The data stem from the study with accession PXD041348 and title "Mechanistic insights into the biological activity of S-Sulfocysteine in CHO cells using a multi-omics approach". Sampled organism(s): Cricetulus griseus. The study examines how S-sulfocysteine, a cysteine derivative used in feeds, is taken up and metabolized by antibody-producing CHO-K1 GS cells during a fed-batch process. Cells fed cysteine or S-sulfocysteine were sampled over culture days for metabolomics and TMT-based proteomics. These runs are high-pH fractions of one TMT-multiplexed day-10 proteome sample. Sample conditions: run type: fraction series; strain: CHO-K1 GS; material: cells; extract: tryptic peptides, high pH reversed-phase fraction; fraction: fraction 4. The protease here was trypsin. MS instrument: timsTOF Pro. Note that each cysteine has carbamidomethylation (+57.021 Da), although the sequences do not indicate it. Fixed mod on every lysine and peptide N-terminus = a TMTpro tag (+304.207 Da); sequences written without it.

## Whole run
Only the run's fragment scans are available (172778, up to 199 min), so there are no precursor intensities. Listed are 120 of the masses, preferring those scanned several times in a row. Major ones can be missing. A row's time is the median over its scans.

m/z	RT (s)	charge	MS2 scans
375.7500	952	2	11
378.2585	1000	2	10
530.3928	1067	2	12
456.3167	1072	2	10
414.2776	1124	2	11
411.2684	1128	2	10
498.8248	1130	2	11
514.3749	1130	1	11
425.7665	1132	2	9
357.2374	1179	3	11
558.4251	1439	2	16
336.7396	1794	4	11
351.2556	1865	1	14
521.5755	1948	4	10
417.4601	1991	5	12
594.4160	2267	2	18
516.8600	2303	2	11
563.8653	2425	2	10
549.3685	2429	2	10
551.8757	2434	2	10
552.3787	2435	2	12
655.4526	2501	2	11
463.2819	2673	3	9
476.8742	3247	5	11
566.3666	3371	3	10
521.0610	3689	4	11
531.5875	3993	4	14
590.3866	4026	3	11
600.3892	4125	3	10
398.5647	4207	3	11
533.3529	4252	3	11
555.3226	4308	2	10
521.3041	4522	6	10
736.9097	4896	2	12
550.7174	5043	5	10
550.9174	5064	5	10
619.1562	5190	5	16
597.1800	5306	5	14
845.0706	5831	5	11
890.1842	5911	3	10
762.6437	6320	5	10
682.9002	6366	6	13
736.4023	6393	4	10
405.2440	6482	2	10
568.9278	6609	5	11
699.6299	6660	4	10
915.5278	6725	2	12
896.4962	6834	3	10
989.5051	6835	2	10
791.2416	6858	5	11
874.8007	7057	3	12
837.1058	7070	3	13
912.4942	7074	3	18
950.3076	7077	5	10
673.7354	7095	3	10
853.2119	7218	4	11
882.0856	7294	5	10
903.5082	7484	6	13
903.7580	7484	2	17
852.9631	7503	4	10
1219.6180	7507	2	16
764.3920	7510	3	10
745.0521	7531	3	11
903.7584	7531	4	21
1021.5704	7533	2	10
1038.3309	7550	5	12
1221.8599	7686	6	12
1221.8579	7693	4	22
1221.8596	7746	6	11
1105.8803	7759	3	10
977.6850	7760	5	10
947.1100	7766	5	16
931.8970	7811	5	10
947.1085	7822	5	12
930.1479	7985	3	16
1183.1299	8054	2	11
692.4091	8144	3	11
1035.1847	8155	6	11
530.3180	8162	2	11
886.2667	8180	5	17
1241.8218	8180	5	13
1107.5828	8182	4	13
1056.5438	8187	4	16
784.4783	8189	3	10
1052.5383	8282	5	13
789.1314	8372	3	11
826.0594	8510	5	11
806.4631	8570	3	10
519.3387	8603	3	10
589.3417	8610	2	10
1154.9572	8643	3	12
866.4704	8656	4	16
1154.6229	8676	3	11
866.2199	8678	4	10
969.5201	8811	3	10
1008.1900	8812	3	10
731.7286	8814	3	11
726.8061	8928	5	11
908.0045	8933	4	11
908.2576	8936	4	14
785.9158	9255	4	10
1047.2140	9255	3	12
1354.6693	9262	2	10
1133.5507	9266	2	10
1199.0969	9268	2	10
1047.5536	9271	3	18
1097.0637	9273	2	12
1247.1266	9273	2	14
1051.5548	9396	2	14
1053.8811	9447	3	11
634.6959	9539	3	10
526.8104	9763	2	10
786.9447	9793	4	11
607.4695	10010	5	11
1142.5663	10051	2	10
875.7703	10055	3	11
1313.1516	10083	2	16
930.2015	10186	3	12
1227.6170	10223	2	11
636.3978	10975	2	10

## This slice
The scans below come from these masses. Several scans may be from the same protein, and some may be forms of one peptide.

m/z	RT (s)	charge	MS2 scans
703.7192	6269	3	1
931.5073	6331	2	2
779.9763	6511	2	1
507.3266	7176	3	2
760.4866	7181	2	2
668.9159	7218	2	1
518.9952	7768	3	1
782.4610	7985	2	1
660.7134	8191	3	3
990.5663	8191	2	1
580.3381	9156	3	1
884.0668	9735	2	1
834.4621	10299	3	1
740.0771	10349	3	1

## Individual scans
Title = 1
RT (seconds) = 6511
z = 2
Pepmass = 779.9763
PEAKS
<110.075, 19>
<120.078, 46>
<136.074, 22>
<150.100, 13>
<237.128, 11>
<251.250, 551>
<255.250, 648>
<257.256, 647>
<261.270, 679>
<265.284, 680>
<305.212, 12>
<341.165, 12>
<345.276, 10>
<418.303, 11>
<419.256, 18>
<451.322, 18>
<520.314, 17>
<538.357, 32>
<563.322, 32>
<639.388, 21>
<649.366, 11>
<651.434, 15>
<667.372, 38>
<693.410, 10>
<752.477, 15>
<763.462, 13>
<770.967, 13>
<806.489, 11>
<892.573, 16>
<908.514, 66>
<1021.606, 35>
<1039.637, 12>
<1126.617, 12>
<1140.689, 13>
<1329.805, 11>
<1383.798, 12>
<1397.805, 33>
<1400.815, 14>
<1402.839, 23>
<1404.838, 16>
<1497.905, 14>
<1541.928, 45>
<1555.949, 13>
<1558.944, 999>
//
Interpretation: NTFLQISK
Certainty: 0.90
From: 1-acyl-sn-glycerol-3-phosphate acyltransferase (Agpat2, A0A8C2M3I0)
Annotation: imm F = 120.078, tag ion = 305.212, b1 = 419.256, y1 = 451.322, b2 = 520.314, y2 = 538.357, a3 = 639.388, b3-H2O = 649.366, y3 = 651.434, b3 = 667.372, precursor-H2O^2+ = 770.967, y5 = 892.573, b5 = 908.514, b6 = 1021.606, y6 = 1039.637, y7 = 1140.689, precursor = 1558.944

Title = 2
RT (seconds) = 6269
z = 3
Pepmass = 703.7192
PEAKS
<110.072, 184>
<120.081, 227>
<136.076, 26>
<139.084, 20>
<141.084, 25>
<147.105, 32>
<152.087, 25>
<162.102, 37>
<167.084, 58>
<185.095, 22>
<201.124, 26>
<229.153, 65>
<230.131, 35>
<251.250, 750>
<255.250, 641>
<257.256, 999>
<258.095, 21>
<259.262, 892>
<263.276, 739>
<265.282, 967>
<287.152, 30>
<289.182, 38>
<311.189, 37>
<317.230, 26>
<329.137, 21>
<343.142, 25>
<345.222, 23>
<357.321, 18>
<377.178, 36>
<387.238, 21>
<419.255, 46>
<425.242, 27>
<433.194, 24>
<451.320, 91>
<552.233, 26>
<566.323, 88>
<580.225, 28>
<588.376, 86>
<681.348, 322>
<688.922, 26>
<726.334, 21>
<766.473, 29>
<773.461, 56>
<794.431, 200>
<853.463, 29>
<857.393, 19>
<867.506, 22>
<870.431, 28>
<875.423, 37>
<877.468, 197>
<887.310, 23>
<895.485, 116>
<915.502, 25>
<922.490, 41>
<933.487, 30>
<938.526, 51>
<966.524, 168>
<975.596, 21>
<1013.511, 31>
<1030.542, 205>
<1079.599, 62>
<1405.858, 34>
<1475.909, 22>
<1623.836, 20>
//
Interpretation: NFDLTAIPCANHK
Certainty: 0.99
From: Acetyl-CoA carboxylase 1 (Acaca, A0A8C2N3F7)
Annotation: imm H = 110.072, imm F = 120.081, y4^2+ = 387.238, b1 = 419.255, y1 = 451.320, b2 = 566.323, int. PCANH = 580.225, y2 = 588.376, b3 = 681.348, y4 = 773.461, b4 = 794.431, b5-H2O = 877.468, b5 = 895.485, y5 = 933.487, a6 = 938.526, b6 = 966.524, y6-NH3 = 1013.511, y6 = 1030.542, b7 = 1079.599

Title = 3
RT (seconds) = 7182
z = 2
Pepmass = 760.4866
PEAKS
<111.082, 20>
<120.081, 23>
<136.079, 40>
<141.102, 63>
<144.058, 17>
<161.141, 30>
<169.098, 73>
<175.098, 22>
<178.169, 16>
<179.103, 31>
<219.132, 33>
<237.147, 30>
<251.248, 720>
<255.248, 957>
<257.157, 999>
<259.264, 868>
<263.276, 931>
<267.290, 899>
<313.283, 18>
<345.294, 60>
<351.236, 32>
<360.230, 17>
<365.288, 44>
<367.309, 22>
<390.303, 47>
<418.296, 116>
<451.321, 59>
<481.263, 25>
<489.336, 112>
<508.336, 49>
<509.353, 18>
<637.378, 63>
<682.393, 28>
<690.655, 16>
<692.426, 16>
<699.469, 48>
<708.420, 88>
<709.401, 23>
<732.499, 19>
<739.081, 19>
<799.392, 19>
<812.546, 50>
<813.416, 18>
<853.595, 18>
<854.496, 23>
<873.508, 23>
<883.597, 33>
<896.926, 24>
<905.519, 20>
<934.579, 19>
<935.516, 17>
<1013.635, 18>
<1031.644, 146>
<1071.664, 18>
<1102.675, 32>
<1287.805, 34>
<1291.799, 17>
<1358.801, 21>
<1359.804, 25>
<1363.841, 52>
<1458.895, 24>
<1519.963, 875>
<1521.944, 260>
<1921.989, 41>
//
Interpretation: LAPLLAEGK
Certainty: 0.90
From: Band 4.1-like protein 2 (Epb41l2, A0A061IIW3)
Annotation: a1 = 390.303, b1 = 418.296, y1 = 451.321, b2 = 489.336, y2 = 508.336, y3 = 637.378, b4 = 699.469, y4 = 708.420, b5 = 812.546, b6 = 883.597, y6 = 934.579, y7-H2O = 1013.635, y7 = 1031.644, y8 = 1102.675, precursor = 1519.963

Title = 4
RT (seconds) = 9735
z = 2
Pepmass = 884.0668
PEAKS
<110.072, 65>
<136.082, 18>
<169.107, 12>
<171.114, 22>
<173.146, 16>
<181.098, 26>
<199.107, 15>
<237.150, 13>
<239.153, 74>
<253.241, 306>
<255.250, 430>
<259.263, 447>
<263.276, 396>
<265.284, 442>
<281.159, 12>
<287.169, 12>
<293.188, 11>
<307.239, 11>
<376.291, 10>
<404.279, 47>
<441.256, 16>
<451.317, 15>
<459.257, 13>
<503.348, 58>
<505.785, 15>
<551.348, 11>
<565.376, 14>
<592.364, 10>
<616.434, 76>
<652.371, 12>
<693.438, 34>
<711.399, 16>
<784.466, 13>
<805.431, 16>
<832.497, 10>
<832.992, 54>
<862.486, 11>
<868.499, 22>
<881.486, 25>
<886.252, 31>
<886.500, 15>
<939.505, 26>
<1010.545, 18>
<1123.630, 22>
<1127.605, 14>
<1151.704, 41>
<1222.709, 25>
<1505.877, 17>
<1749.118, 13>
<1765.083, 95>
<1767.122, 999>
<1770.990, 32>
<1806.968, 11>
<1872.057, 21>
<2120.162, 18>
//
Interpretation: VVLPTFILEK
Certainty: 0.90
From: Oxysterol-binding protein (I79_000648, G3GSN1)
Annotation: a1 = 376.291, b1 = 404.279, y1 = 451.317, b2 = 503.348, b3 = 616.434, y3 = 693.438, y7 = 1151.704, precursor = 1767.122

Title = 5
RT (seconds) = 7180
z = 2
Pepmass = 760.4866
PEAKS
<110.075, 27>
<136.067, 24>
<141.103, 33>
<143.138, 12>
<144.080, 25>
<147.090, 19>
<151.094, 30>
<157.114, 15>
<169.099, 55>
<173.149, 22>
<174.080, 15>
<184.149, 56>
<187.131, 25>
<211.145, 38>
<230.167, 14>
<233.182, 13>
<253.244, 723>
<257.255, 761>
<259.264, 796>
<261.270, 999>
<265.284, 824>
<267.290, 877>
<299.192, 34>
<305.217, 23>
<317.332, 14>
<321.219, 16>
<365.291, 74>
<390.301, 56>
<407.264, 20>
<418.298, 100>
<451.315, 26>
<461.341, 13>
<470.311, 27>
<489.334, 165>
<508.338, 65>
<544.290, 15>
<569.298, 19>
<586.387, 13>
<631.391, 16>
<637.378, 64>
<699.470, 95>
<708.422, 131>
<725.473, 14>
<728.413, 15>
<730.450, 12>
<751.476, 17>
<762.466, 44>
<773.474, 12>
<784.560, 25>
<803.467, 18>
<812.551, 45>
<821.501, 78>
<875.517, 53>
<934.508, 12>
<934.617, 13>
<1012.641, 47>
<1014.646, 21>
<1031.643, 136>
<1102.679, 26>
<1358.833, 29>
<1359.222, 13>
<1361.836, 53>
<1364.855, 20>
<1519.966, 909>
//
The same precursor as scan 3 and at about the same time. The peaks in common include that scan's b4, b5, y1, y2, y3, y4, y7 and y8.
Interpretation: LAPLLAEGK
Certainty: 0.90
From: Band 4.1-like protein 2 (Epb41l2, A0A061IIW3)
Annotation: a1 = 390.301, b1 = 418.298, y1 = 451.315, a2 = 461.341, b2 = 489.334, y2 = 508.338, b3 = 586.387, y3 = 637.378, b4 = 699.470, y4 = 708.422, precursor-H2O^2+ = 751.476, a5 = 784.560, b5 = 812.551, y5 = 821.501, b7 = 1012.641, y7 = 1031.643, y8 = 1102.679, precursor = 1519.966

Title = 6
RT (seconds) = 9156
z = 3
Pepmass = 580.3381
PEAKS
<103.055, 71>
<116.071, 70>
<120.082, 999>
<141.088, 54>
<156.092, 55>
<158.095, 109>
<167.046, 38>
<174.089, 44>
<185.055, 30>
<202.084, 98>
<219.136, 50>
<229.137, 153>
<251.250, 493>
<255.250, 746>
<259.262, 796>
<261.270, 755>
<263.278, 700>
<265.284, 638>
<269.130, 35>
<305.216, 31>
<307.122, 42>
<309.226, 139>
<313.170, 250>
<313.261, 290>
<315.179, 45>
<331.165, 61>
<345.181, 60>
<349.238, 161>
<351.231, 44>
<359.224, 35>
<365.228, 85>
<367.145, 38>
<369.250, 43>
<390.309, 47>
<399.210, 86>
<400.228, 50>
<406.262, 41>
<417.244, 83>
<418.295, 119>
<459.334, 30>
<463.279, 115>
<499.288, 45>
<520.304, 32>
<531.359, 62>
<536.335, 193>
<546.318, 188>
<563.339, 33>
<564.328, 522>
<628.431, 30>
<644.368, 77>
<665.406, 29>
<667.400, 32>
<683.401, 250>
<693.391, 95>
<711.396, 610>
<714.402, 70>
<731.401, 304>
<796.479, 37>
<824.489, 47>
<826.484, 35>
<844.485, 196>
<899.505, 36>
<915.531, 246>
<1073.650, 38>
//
Interpretation: TGTFIALSNILER
Certainty: 0.99
From: Receptor-type tyrosine-protein phosphatase (Ptpre, A0A8C2M105)
Annotation: imm F = 120.082, b1 = 406.262, y3 = 417.244, b2 = 463.279, a3 = 536.335, b3-H2O = 546.318, b3 = 564.328, y5 = 644.368, a4 = 683.401, b4-H2O = 693.391, b4 = 711.396, y6 = 731.401, b5 = 824.489, y7-H2O = 826.484, y7 = 844.485, y8 = 915.531

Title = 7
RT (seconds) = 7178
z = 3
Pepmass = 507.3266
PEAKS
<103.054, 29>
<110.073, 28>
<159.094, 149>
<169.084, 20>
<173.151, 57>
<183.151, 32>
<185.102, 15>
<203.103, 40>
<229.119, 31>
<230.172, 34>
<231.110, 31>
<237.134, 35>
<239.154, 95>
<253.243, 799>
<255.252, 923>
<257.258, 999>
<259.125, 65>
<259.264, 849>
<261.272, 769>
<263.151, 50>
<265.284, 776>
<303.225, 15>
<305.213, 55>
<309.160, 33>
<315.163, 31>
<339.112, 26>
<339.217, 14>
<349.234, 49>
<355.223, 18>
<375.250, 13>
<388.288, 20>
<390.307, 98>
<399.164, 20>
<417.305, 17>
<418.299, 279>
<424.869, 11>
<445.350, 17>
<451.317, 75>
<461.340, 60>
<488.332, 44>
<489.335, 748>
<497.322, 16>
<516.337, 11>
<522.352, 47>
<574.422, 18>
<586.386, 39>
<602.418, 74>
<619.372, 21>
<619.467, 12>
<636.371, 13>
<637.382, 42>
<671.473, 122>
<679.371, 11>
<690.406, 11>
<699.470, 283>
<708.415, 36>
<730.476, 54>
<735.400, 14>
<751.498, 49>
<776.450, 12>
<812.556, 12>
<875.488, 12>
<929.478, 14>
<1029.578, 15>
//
The same neutral mass as scan 3, at another charge and at about the same time. Recurring here: scan 3's b1, b2, b4, b5, y1, y3 and y4.
Interpretation: LAPLLAEGK
Certainty: 0.99
From: Band 4.1-like protein 2 (Epb41l2, A0A061IIW3)
Annotation: tag ion = 305.213, a1 = 390.307, b1 = 418.299, y1 = 451.317, a2 = 461.340, b2 = 489.335, b3 = 586.386, y3-H2O = 619.372, y3 = 637.382, a4 = 671.473, y4-H2O = 690.406, b4 = 699.470, y4 = 708.415, b5 = 812.556

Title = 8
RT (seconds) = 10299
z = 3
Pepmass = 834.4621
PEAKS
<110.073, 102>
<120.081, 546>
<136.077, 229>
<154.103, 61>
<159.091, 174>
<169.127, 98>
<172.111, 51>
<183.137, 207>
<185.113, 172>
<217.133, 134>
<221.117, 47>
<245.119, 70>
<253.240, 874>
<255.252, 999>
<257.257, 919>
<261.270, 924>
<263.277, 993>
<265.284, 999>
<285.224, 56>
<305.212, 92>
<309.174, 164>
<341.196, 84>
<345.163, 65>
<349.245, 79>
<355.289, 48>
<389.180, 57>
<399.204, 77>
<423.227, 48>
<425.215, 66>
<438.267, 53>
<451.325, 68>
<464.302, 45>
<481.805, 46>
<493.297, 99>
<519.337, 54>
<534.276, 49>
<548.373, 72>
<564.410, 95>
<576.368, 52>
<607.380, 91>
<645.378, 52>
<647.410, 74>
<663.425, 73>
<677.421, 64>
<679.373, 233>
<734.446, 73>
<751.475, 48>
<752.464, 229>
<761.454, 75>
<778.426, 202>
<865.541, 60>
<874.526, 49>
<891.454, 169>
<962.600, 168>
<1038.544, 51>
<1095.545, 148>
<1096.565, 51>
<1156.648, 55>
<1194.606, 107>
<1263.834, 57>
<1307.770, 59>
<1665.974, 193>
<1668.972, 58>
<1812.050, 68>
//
Interpretation: TSWPDFGVPFTPIGMLK
Certainty: 0.99
From: Receptor-type tyrosine-protein phosphatase (Ptpre, A0A8C2M105)
Annotation: imm F = 120.081, imm W = 159.091, tag ion = 305.212, y1 = 451.325, y6^2+ = 481.805, b2 = 493.297, y2 = 564.410, y9-H2O^2+ = 645.378, b3 = 679.373, y4 = 752.464, y5 = 865.541, b5 = 891.454, y6 = 962.600, b7 = 1095.545, b8 = 1194.606, y9 = 1307.770

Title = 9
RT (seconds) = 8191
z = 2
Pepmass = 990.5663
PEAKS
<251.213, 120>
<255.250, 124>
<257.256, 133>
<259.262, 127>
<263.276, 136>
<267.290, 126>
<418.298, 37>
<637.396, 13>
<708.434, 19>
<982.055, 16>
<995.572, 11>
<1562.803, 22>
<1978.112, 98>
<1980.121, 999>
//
Interpretation: LPGGNEIGMVAWK
Certainty: 0.90
From: Acetyl-CoA carboxylase 1 (Acaca, A0A8C2N3F7)
Annotation: b1 = 418.298, y2 = 637.396, y3 = 708.434, precursor-NH3^2+ = 982.055, y6 = 995.572, precursor = 1980.121

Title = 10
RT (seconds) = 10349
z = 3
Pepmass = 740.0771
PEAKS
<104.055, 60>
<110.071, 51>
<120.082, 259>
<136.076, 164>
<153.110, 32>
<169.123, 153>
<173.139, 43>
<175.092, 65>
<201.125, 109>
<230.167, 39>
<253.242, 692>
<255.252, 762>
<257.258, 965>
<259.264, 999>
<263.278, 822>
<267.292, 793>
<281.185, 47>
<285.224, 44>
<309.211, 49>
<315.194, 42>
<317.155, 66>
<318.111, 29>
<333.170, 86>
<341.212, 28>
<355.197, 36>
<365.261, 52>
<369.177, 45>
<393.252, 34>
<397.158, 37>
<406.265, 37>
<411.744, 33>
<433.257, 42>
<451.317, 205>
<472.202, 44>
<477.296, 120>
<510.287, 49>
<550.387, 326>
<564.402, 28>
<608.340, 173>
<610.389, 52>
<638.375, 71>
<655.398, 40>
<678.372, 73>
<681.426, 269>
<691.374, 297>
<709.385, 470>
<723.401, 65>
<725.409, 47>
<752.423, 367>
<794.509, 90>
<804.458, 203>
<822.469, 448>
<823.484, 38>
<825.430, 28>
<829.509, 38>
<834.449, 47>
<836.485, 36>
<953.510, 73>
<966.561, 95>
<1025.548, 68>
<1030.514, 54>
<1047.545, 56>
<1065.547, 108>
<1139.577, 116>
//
Interpretation: TAMTLMADLGDLMVK
Certainty: 0.99
From: 1-acyl-sn-glycerol-3-phosphate acyltransferase (Agpat2, A0A8C2M3I0)
Annotation: imm M = 104.055, int. MAD = 318.111, y3^2+ = 341.212, b1 = 406.265, y1 = 451.317, b2 = 477.296, y2 = 550.387, b3 = 608.340, y3 = 681.426, b4-H2O = 691.374, b4 = 709.385, y4 = 794.509, b5-H2O = 804.458, b5 = 822.469, b6 = 953.510, y6 = 966.561, b8 = 1139.577

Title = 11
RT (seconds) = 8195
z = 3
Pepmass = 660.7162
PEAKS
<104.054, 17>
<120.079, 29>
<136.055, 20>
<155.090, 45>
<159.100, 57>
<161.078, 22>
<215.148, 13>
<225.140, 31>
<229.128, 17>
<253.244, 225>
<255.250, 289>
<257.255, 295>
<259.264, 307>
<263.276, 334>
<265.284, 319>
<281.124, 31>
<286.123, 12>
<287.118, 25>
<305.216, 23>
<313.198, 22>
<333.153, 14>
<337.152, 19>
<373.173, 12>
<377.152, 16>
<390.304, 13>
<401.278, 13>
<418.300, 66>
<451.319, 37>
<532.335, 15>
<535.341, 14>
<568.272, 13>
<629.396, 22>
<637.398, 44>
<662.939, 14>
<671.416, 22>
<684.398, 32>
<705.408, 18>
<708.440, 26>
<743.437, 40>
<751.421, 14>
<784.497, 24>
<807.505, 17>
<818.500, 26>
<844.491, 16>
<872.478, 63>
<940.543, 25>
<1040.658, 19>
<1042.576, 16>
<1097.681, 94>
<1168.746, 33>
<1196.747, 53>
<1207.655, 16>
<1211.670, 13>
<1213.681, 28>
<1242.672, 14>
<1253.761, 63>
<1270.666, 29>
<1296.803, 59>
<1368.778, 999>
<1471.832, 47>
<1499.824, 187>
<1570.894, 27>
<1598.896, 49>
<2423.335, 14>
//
The same neutral mass as scan 9, at another charge and at about the same time. Shared peaks include scan 9's b1, y2 and y3.
Interpretation: LPGGNEIGMVAWK
Certainty: 0.90
From: Acetyl-CoA carboxylase 1 (Acaca, A0A8C2N3F7)
Annotation: imm M = 104.054, tag ion = 305.216, a1 = 390.304, b1 = 418.300, y1 = 451.319, b4 = 629.396, y2 = 637.398, y3 = 708.440, b5 = 743.437, y4 = 807.505, b6 = 872.478, b8 = 1042.576

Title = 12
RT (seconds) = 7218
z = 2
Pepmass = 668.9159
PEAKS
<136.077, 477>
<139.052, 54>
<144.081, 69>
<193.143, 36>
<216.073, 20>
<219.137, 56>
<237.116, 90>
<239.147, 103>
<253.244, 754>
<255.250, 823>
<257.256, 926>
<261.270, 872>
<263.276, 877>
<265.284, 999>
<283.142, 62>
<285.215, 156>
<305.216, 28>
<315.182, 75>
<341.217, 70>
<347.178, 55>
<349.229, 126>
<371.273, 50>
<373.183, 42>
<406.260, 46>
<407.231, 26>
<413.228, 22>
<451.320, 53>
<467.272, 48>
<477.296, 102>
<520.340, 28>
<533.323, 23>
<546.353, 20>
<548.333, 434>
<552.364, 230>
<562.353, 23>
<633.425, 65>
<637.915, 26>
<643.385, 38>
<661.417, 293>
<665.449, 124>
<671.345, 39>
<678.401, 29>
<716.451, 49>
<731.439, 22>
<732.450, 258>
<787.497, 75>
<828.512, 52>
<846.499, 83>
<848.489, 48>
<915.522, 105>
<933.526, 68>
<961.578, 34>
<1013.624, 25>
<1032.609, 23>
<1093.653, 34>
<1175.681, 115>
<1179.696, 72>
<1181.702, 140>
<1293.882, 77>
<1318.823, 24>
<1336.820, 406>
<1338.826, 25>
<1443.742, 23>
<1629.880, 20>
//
Interpretation: AIGIGAYLVR
Certainty: 0.55
Other candidates: ALGIGAYLVR (prob. 0.30)
The sequence fits with Ile and with Leu.
From: Acetyl-CoA carboxylase 1 (Acaca, A0A8C2N3F7)
Annotation under the best match: imm Y = 136.077, b3 = 546.353, y6 = 678.401, b5 = 716.451, b6 = 787.497, y8 = 848.489, y9 = 961.578, precursor = 1336.820
Likely co-fragmented peptide: TAAIANSMNYLTK, 3+, precursor 669.38. Ions: y1 = 451.320, b2 = 477.296, b3 = 548.333, y2 = 552.364, b4 = 661.417, y3 = 665.449, b5 = 732.450, y4 = 828.512, b6 = 846.499, b7 = 933.526

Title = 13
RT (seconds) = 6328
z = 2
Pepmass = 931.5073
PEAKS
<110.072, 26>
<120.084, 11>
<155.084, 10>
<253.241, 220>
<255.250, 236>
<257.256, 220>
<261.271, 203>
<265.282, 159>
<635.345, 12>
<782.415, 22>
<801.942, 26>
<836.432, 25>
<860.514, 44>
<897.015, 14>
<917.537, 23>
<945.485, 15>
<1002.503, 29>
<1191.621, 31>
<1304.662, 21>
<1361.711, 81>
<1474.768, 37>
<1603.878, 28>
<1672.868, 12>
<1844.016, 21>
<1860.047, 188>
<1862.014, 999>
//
Interpretation: GCLFYGPPGTGK
Certainty: 0.90
From: ATPase family AAA domain-containing protein 2B isoform X2 (Atad2b, A0A8C2MEK6)
Annotation: b3 = 635.345, b4 = 782.415, y6 = 860.514, y7 = 917.537, b5 = 945.485, b6 = 1002.503, precursor = 1862.014

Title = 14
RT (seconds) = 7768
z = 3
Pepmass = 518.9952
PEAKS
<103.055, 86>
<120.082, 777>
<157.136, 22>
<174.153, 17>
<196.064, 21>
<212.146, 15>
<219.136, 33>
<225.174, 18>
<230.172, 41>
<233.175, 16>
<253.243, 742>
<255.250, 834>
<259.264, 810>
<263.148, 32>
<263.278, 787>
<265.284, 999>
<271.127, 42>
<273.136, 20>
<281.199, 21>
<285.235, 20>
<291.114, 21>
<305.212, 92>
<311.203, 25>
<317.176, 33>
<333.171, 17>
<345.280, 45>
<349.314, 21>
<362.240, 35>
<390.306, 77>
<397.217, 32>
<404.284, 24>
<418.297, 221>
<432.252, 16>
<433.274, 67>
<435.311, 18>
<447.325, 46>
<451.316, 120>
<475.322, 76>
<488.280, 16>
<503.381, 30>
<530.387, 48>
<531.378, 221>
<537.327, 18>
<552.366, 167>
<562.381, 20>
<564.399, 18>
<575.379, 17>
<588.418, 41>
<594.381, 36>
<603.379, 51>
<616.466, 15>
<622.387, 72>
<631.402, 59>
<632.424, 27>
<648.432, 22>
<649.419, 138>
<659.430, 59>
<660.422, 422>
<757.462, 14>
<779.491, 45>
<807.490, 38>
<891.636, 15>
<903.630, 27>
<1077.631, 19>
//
Interpretation: IIEFVPTK
Certainty: 0.99
From: Acetyl-CoA carboxylase 1 (Acaca, A0A8C2N3F7)
Annotation: imm F = 120.082, tag ion = 305.212, a1 = 390.306, b1 = 418.297, y1 = 451.316, a2 = 503.381, b2 = 531.378, y2 = 552.366, y3-H2O = 631.402, a3 = 632.424, y3 = 649.419, b3 = 660.422, a4 = 779.491, b4 = 807.490

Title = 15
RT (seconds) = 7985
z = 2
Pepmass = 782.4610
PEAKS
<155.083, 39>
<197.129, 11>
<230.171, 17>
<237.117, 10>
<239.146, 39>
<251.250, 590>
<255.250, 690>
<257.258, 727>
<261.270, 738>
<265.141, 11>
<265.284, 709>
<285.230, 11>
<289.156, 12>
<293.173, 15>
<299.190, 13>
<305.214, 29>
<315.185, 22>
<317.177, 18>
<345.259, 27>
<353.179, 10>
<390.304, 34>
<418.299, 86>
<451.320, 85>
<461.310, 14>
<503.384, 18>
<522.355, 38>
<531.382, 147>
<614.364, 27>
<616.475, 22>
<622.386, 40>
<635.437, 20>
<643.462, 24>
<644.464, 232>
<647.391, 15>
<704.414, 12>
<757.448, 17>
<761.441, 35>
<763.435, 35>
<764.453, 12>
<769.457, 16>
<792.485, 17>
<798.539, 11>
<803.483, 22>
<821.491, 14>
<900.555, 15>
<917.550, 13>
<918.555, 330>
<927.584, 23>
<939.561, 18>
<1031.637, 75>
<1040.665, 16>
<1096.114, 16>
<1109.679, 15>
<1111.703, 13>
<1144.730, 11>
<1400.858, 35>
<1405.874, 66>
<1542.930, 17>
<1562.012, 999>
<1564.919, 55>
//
Interpretation: GVWGVFYK
Certainty: 0.90
From: Protein kish-B (Tmem167b, A0A9J7F5X2)
Annotation: y1 = 451.320, b2 = 461.310, b3 = 647.391, b4 = 704.414, b5 = 803.483, y5 = 917.550

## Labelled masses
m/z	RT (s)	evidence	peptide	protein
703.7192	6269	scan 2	NFDLTAIPCANHK	Acaca
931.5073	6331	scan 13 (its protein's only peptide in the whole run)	GCLFYGPPGTGK	Atad2b (rests on one peptide)
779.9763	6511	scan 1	NTFLQISK	Agpat2
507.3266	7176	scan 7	LAPLLAEGK	Epb41l2
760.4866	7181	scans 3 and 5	LAPLLAEGK	Epb41l2
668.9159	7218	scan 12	AIGIGAYLVR (I or L uncertain)	Acaca
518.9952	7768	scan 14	IIEFVPTK	Acaca
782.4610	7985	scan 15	GVWGVFYK	Tmem167b
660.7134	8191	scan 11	LPGGNEIGMVAWK	Acaca
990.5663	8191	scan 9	LPGGNEIGMVAWK	Acaca
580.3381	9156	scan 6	TGTFIALSNILER	Ptpre
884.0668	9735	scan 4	VVLPTFILEK	Oxysterol-binding protein (G3GSN1)
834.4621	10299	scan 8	TSWPDFGVPFTPIGMLK	Ptpre
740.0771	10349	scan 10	TAMTLMADLGDLMVK	Agpat2

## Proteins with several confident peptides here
- Scans 1 and 10: 2 peptides of 1-acyl-sn-glycerol-3-phosphate acyltransferase (Agpat2, A0A8C2M3I0). These scans cover residues 148-162 and 254-261 of its 278 residues.
- Scans 2, 9, 11, 12 and 14: 4 peptides of Acetyl-CoA carboxylase 1 (Acaca, A0A8C2N3F7). These scans cover residues 1426-1438, 1689-1701, 1862-1871 and 1960-1967 of its 2384 residues.
- Scans 6 and 8: 2 peptides of Receptor-type tyrosine-protein phosphatase (Ptpre, A0A8C2M105). These scans cover residues 318-334 and 656-668 of its 719 residues.